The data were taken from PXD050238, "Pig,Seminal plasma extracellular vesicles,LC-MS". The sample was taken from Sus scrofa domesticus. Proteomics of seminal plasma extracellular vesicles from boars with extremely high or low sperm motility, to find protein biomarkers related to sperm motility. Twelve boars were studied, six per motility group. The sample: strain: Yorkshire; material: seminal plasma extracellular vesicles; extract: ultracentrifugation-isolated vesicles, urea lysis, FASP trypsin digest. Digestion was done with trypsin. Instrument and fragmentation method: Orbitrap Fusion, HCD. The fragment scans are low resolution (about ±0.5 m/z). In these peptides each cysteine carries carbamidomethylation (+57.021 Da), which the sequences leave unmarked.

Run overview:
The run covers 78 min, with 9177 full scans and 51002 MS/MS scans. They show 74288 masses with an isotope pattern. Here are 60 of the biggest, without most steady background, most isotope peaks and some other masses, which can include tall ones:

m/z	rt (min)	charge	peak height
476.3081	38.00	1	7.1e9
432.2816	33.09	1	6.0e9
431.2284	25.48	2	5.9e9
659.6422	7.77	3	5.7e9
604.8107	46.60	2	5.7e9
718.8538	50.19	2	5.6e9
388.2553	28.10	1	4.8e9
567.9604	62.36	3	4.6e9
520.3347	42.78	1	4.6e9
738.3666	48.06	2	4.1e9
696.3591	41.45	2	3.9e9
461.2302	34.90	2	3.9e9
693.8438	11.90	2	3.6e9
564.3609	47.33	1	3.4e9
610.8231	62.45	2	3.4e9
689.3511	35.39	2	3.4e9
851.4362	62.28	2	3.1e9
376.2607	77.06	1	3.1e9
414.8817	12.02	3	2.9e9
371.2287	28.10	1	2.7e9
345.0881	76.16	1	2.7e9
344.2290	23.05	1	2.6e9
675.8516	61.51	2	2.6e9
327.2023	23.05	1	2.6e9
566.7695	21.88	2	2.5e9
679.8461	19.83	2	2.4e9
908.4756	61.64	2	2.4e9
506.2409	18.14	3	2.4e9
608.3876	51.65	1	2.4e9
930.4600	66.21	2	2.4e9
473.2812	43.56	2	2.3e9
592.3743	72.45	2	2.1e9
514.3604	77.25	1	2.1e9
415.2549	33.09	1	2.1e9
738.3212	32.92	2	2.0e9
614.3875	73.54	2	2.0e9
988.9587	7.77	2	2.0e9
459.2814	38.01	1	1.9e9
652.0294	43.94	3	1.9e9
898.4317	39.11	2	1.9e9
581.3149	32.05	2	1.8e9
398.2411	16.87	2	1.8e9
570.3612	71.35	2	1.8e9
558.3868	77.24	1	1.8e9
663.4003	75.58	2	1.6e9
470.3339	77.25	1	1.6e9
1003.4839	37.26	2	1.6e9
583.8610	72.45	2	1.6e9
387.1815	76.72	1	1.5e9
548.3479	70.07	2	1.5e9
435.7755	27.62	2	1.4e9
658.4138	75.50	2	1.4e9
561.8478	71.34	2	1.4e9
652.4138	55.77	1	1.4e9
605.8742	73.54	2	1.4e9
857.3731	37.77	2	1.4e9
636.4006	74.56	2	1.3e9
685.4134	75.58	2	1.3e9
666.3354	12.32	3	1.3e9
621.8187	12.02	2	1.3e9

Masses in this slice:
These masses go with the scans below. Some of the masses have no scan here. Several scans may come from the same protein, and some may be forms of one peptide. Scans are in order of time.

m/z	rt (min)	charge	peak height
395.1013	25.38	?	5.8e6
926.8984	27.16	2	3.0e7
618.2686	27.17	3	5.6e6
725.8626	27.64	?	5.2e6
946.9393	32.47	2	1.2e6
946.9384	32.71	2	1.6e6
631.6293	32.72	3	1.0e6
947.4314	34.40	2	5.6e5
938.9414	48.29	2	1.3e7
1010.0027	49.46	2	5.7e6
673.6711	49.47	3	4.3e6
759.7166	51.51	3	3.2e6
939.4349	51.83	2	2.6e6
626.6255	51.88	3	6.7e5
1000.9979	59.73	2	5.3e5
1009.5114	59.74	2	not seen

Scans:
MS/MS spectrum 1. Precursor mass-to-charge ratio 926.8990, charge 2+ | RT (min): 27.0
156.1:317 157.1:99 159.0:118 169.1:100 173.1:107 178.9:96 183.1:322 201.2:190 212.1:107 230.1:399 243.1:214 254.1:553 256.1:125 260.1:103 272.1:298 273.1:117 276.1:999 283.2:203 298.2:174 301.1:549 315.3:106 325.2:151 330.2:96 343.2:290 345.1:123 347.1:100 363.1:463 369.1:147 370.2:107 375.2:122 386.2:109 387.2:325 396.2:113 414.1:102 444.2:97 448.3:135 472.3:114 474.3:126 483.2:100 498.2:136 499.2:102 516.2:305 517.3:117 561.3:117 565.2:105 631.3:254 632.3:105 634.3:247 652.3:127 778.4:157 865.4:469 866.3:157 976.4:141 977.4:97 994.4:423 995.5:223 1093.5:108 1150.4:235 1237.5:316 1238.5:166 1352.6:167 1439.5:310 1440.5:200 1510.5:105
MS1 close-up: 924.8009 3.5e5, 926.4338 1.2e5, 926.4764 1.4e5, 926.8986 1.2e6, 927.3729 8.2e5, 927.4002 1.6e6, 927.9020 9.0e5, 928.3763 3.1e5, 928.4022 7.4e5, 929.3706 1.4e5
Peptide matches:
1. ISAAASDSGVESFDEGSSH - confident
Source protein: Epidermal growth factor receptor kinase substrate 8 (EPS8, A0A4X1V8B5)
Peak labels:
254.1	b3-H2O
865.4	y8
994.4	y9
387.2	y4
183.1	b2-H2O
156.1	y1
1237.5	y12
1439.5	y14
516.2	y5
272.1	b3
343.2	b4
631.3	y6
1150.4	y11
995.5	y9 iso1
243.1	y2
1440.5	y14 iso1
201.2	b2
1352.6	y13
1238.5	y12 iso1
778.4	y7
866.3	y8 iso1
325.2	b4-H2O
369.1	y4-H2O
976.4	y9-H2O
498.2	y5-H2O or y9²⁺
517.3	y5 iso1
396.2	b5-H2O
386.2	a5
1093.5	y10
173.1	a2
315.3	a4
1510.5	y15
632.3	y6 iso1
414.1	b5
483.2	b6-H2O
977.4	y9-H2O iso1
330.2	y3

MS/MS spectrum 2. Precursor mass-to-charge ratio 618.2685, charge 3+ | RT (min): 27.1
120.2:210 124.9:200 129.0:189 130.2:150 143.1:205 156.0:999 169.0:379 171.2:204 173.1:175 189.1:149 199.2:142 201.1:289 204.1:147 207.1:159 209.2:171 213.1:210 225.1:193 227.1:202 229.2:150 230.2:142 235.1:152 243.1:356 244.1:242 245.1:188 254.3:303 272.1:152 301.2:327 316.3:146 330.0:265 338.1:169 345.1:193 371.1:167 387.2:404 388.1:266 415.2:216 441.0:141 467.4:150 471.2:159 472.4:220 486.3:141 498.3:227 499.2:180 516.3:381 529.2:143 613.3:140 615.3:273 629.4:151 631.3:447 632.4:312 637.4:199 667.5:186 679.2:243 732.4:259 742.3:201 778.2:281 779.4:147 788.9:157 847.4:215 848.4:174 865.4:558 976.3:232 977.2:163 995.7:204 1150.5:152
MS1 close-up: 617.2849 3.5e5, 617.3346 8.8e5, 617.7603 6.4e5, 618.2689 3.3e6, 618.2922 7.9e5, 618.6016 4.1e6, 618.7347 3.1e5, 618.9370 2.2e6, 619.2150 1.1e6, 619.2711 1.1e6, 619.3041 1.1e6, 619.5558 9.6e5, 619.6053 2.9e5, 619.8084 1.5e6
Same neutral mass as scan 1, in a different charge state and at about the same time. Shared peaks include scan 1's y2, y3, y4, y5, y6, y7, y8 and y11.
Peptide matches:
1. ISAAASDSGVESFDEGSSH - confident
Source protein: Epidermal growth factor receptor kinase substrate 8 (EPS8, A0A4X1V8B5)
Peak labels:
156.0	y1
865.4	y8
631.3	y6
387.2	y4
516.3	y5
243.1	y2
201.1	b2
778.2	y7
330.0	y3
976.3	y9-H2O
742.3	b9-H2O
225.1	y2-H2O
173.1	a2
977.2	y9-H2O iso1
272.1	b3
1150.5	y11
316.3	y6²⁺
529.2	b12-H2O²⁺

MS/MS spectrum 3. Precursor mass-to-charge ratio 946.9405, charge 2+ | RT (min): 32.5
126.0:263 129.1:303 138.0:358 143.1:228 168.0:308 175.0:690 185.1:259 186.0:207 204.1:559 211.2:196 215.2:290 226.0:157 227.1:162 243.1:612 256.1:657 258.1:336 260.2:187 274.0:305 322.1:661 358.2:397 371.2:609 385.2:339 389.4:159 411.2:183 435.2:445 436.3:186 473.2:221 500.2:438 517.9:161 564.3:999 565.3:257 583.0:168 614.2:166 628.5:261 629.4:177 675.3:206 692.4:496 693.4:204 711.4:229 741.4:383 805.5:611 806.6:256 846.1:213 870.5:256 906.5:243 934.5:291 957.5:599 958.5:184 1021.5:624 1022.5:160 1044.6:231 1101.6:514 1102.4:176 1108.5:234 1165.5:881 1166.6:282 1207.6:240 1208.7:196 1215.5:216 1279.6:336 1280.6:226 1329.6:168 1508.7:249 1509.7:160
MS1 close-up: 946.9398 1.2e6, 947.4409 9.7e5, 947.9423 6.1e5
Peptide matches:
1. AALEDNNGSSELQEIM[+15.9949]R - confident
Source protein: Epidermal growth factor receptor kinase substrate 8 (EPS8, A0A4X1V8B5)
Peak labels:
564.3	y4
1165.5	y10
175.0	y1
322.1	y2
256.1	b3
1021.5	y8
805.5	y6
692.4	y5
435.2	y3
500.2	b5
385.2	b4
1279.6	y11
934.5	y7
1166.6	y10 iso1
126.0	b2-NH3
565.3	y4 iso1
806.6	y6 iso1
1508.7	y13
1108.5	y9
711.4	b7-NH3
143.1	b2
1280.6	y11 iso1
675.3	y5-NH3
693.4	y5 iso1
1329.6	b13
614.2	b6
1022.5	y8 iso1
1509.7	y13 iso1

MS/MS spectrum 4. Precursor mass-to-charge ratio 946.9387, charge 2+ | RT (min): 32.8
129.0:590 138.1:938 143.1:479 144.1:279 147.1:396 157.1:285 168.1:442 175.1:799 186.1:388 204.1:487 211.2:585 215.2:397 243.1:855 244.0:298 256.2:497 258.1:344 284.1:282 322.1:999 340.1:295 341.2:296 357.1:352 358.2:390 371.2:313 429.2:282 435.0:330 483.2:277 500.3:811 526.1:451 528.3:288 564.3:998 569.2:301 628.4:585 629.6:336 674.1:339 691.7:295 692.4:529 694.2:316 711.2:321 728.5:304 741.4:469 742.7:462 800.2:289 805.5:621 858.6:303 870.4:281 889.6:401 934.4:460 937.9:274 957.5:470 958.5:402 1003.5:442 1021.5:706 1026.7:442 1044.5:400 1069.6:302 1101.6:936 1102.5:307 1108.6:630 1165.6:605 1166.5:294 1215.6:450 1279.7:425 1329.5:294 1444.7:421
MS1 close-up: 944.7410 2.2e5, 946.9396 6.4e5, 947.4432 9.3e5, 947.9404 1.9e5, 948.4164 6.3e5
Same precursor as scan 3 and at about the same time. Shared peaks include scan 3's y4, y5, y6, y7, y8, y9, y10 and y11.
Peptide matches:
1. AALEDNNGSSELQEIM[+15.9949]R - confident
Source protein: Epidermal growth factor receptor kinase substrate 8 (EPS8, A0A4X1V8B5)
Peak labels:
322.1	y2
564.3	y4
500.3	b5
175.1	y1
1021.5	y8
1108.6	y9
805.5	y6
1165.6	y10
692.4	y5
256.2	b3
143.1	b2
934.4	y7
1279.7	y11
1166.5	y10 iso1
1329.5	b13
157.1	y1-H2O
483.2	b5-NH3
937.9	p-H2O²⁺

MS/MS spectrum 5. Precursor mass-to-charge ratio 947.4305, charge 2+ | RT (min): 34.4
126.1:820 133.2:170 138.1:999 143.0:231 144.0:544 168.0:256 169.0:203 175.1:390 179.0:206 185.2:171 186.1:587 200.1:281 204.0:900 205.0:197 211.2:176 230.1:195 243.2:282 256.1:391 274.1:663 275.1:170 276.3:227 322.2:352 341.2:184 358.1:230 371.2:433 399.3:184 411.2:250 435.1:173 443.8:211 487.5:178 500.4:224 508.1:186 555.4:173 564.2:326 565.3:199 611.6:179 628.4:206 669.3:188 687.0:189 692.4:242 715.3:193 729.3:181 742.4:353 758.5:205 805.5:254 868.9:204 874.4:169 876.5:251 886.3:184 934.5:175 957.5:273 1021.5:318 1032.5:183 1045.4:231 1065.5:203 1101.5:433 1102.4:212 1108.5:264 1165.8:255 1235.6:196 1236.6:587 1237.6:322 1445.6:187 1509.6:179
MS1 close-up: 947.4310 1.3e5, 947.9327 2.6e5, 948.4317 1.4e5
Compared with scan 3, this peptide measures about 0.98 Da heavier. Shared peaks include that scan's y1, y2, y4, y5, y6, y7, y8 and y9.
Peptide matches:
1. AALEDNN[+0.9840]GSSELQEIM[+15.9949]R - probable
2. AALEDN[+0.9840]NGSSELQEIM[+15.9949]R - unlikely
Source protein: Epidermal growth factor receptor kinase substrate 8 (EPS8, A0A4X1V8B5)
Peak labels (top candidate):
256.1	b3
175.1	y1
322.2	y2
564.2	y4
1021.5	y8
1108.5	y9
805.5	y6
876.5	y15²⁺
692.4	y5
143.0	b2
500.4	b5
729.3	b7
1509.6	y13
934.5	y7

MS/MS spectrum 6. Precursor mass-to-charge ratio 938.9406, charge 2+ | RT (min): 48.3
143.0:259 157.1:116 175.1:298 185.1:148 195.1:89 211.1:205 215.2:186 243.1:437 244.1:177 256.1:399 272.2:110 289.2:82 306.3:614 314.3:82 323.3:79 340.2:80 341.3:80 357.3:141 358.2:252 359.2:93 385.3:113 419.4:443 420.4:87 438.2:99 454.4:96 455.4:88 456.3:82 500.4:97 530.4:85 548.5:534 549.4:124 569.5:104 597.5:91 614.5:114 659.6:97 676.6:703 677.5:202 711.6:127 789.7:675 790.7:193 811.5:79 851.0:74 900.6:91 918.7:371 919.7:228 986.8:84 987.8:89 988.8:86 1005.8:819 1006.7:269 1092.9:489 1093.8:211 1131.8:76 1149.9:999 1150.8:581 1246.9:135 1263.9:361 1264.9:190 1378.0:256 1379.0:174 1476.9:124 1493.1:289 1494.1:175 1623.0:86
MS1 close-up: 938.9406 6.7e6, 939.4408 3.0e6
Compared with scan 4, this peptide measures about 16.00 Da lighter. Recurring here: that scan's b3, b5 and y1. Moved by the same mass: scan 4's y2 to 306.3, y4 to 548.5, y5 to 676.6, y6 to 789.7, y7 to 918.7.
Peptide matches:
1. AALEDNNGSSELQEIMR - confident
Source protein: Epidermal growth factor receptor kinase substrate 8 (EPS8, A0A4X1V8B5)
Peak labels:
1149.9	y10
1005.8	y8
676.6	y5
789.7	y6
306.3	y2
1150.8	y10 iso1
548.5	y4
1092.9	y9
419.4	y3
256.1	b3
918.7	y7
1263.9	y11
175.1	y1
1493.1	y13
1006.7	y8 iso1
1378.0	y12
919.7	y7 iso1
1093.8	y9 iso1
677.5	y5 iso1
790.7	y6 iso1
1264.9	y11 iso1
1494.1	y13 iso1
1379.0	y12 iso1
357.3	a4
711.6	b7-NH3
549.4	y4 iso1
614.5	b6
385.3	b4
500.4	b5
659.6	y5-NH3
597.5	b6-NH3
900.6	y7-H2O
987.8	y8-H2O
420.4	y3 iso1
530.4	y4-H2O
811.5	y14²⁺
1131.8	y10-H2O

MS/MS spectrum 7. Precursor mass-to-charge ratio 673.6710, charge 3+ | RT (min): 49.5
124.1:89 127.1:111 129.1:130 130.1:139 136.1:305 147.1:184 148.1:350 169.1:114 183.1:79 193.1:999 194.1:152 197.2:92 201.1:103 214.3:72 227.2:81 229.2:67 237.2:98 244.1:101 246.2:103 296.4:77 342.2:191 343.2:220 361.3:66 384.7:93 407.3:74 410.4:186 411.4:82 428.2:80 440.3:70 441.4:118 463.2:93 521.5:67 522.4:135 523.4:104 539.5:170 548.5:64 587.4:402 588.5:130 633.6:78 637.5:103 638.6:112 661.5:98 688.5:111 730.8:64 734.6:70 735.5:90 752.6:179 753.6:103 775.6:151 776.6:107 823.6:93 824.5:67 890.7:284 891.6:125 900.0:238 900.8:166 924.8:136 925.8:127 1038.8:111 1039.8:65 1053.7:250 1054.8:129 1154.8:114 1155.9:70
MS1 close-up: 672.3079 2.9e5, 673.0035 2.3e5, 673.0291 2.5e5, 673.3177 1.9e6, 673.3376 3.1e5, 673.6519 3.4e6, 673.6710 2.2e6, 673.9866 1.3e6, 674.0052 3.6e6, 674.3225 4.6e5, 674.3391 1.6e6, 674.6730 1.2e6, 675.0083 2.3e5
Peptide matches:
1. QN[+0.9840]VPVVNITYDSTPEDVK - probable
Source protein: Epidermal growth factor receptor kinase substrate 8 (EPS8, A0A4X1V8B5)
Peak labels:
587.4	y5
136.1	imm Y
890.7	y8
1053.7	y9
343.2	b3 or y3-H2O
147.1	y1
752.6	b7
539.5	b5
775.6	y7
522.4	b5-NH3
588.5	y5 iso1
1054.8	y9 iso1
891.6	y8 iso1
1154.8	y10
638.6	b6
688.5	y6
753.6	b7 iso1
246.2	y2
244.1	b2
735.5	b7-NH3
227.2	b2-NH3
440.3	b4
734.6	b7-H2O
1155.9	y10 iso1
521.5	b5-H2O
229.2	y2-NH3
361.3	y3

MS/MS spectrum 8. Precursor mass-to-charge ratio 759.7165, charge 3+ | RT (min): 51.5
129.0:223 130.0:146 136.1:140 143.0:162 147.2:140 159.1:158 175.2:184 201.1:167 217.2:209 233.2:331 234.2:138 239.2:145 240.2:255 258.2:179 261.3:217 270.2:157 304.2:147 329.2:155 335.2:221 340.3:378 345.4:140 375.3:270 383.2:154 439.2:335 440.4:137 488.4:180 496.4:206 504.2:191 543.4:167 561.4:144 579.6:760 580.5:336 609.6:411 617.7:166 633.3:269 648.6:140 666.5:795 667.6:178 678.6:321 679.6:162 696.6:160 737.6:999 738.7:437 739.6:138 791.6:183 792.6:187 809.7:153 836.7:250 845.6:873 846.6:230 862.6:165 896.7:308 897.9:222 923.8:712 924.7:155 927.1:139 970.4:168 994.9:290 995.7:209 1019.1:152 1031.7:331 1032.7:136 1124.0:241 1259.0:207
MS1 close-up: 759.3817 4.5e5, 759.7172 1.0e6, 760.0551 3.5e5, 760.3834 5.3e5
Peptide matches: none found

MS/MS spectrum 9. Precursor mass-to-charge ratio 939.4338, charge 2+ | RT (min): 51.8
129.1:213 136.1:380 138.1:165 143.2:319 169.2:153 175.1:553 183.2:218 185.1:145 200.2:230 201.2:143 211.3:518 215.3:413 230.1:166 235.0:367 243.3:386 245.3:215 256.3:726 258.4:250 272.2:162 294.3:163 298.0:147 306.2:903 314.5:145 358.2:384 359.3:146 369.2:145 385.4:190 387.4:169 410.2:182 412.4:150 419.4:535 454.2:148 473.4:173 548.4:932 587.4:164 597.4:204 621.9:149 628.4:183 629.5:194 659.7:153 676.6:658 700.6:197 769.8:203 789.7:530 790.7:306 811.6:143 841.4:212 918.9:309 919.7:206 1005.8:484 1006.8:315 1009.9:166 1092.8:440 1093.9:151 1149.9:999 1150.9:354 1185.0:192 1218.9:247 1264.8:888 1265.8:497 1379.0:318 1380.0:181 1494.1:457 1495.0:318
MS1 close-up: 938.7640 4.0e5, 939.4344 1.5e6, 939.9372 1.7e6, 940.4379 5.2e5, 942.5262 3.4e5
Compared with scan 6, the neutral mass is about 0.99 Da heavier. Recurring here: that scan's y3, y4, y5, y6, y7, y8, y9 and y10.
Peptide matches:
1. AALEDNN[+0.9840]GSSELQEIMR - probable
2. AALEDN[+0.9840]NGSSELQEIMR - unlikely
Source protein: Epidermal growth factor receptor kinase substrate 8 (EPS8, A0A4X1V8B5)
Peak labels (top candidate):
1149.9	y10
548.4	y4
306.2	y2
1264.8	y11
256.3	b3
676.6	y5
175.1	y1
419.4	y3
789.7	y6
1265.8	y11 iso1
1005.8	y8
1494.1	y13
1092.8	y9
1150.9	y10 iso1
143.2	b2
1495.0	y13 iso1
1379.0	y12
1006.8	y8 iso1
918.9	y7
790.7	y6 iso1
597.4	b6-NH3
385.4	b4
1380.0	y12 iso1
659.7	y5-NH3
1093.9	y9 iso1

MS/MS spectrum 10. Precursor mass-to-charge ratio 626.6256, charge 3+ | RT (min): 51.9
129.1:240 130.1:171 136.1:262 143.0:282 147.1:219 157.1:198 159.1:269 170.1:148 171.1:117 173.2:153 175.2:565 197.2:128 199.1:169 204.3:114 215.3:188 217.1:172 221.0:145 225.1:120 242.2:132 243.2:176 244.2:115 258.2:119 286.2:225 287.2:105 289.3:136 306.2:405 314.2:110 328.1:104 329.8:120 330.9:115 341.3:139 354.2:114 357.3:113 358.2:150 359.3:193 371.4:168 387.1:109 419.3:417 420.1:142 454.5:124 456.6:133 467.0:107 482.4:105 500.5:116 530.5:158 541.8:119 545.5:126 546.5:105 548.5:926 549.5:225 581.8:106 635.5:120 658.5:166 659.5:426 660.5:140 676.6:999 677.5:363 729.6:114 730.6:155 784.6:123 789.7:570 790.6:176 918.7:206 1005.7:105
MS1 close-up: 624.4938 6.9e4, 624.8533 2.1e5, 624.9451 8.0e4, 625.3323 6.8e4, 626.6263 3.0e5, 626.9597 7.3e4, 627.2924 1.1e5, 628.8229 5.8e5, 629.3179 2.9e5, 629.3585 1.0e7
The same neutral mass as scan 9, in a different charge state and at about the same time. The peaks in common include that scan's y1, y2, y3, y4, y5, y6, y7 and y8.
Peptide matches:
1. AALEDNN[+0.9840]GSSELQEIMR - likely
2. AALEDN[+0.9840]NGSSELQEIMR - unlikely
Source protein: Epidermal growth factor receptor kinase substrate 8 (EPS8, A0A4X1V8B5)
Peak labels (top candidate):
676.6	y5
548.5	y4
789.7	y6
175.2	y1
659.5	y5-NH3
419.3	y3
306.2	y2
677.5	y5 iso1
143.0	b2
549.5	y4 iso1
918.7	y7
790.6	y6 iso1
658.5	y5-H2O
730.6	b14²⁺
420.1	y3 iso1
660.5	y5-NH3 iso1
289.3	y2-NH3
545.5	b11²⁺
500.5	b5
729.6	b7
1005.7	y8
482.4	b5-H2O

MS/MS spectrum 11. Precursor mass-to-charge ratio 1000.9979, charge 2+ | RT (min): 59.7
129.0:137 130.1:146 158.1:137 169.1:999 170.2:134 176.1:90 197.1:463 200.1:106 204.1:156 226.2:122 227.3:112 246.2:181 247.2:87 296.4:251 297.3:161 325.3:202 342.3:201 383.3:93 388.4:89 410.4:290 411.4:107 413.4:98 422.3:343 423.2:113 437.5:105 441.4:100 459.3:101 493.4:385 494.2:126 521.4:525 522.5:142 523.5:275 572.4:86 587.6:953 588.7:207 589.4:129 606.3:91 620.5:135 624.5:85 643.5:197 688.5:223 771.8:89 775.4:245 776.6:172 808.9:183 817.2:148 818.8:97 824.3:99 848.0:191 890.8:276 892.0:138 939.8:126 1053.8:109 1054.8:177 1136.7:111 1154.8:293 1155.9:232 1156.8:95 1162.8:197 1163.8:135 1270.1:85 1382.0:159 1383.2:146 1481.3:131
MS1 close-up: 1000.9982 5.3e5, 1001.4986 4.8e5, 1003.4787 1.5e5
Against scan 7, the neutral mass is about 18.01 Da lighter. The peaks in common include scan 7's y2, y5, y6, y7, y9 and y10. Shifted by that mass: that scan's b2 to 226.2, b4 to 422.3, b5 to 521.4, b6 to 620.5.
Peptide matches:
1. [-17.0265]-QNVPVVNITYDSTPEDVK - confident
Source protein: Epidermal growth factor receptor kinase substrate 8 (EPS8, A0A4X1V8B5)
Peak labels:
587.6	y5
521.4	b5
493.4	a5
422.3	b4
1154.8	y10
775.4	y7
1155.9	y10 iso1
688.5	y6
588.7	y5 iso1
325.3	b3
246.2	y2
130.1	y1-NH3
522.5	b5 iso1
620.5	b6
226.2	b2
423.2	b4 iso1
1136.7	y10-H2O
1053.8	y9

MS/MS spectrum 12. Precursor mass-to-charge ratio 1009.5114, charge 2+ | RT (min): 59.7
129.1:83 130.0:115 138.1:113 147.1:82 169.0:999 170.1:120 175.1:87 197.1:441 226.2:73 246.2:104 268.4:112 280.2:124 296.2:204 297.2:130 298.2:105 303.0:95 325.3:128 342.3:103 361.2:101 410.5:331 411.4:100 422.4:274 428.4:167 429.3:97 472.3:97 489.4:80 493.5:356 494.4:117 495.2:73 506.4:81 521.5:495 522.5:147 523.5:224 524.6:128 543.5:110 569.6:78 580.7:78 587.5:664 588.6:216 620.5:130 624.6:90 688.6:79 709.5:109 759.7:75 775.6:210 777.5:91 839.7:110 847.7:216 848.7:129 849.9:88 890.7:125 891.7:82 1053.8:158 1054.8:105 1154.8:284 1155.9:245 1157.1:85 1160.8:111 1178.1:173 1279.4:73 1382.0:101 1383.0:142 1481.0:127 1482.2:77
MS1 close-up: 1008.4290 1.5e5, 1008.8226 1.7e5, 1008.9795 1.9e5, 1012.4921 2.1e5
Relative to scan 7, this peptide measures about 0.98 Da lighter. Recurring here: scan 7's y2, y5, y6, y7, y8, y9 and y10.
Peptide matches:
1. QNVPVVNITYDSTPEDVK - confident
Source protein: Epidermal growth factor receptor kinase substrate 8 (EPS8, A0A4X1V8B5)
Peak labels:
587.5	y5
521.5	b5-NH3
1154.8	y10
422.4	b4-NH3
1155.9	y10 iso1
847.7	b8-NH3
588.6	y5 iso1
775.6	y7
1053.8	y9
522.5	b5-NH3 iso1
620.5	b6-NH3
848.7	b8-NH3 iso1
325.3	b3-NH3
1481.0	y13
890.7	y8
1054.8	y9 iso1
246.2	y2
342.3	b3
1382.0	y12
891.7	y8 iso1
688.6	y6
569.6	y5-H2O
1482.2	y13 iso1
226.2	b2-NH3

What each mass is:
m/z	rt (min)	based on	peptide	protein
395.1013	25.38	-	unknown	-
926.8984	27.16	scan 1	ISAAASDSGVESFDEGSSH	EPS8
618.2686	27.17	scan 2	ISAAASDSGVESFDEGSSH	EPS8
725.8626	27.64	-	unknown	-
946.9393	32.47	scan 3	AALEDNNGSSELQEIM[+15.9949]R	EPS8
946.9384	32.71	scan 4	AALEDNNGSSELQEIM[+15.9949]R	EPS8
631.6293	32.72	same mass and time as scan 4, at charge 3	AALEDNNGSSELQEIM[+15.9949]R	EPS8
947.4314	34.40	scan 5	AALEDNN[+0.9840]GSSELQEIM[+15.9949]R (site uncertain)	EPS8
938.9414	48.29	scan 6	AALEDNNGSSELQEIMR	EPS8
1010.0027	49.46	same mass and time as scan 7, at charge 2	QN[+0.9840]VPVVNITYDSTPEDVK	EPS8
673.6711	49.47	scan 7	QN[+0.9840]VPVVNITYDSTPEDVK	EPS8
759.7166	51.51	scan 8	unknown	-
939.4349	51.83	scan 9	AALEDNN[+0.9840]GSSELQEIMR (site uncertain)	EPS8
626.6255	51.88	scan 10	AALEDNN[+0.9840]GSSELQEIMR (uncertain)	EPS8
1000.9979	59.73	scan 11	[-17.0265]-QNVPVVNITYDSTPEDVK	EPS8
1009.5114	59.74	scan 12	QNVPVVNITYDSTPEDVK	EPS8

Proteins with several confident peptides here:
- Scans 1, 2, 3, 4, 5, 6, 7, 9, 10, 11 and 12: 3 peptides of Epidermal growth factor receptor kinase substrate 8 (EPS8, A0A4X1V8B5). These scans cover residues 727-744, 795-811 and 817-835 of its 835 residues.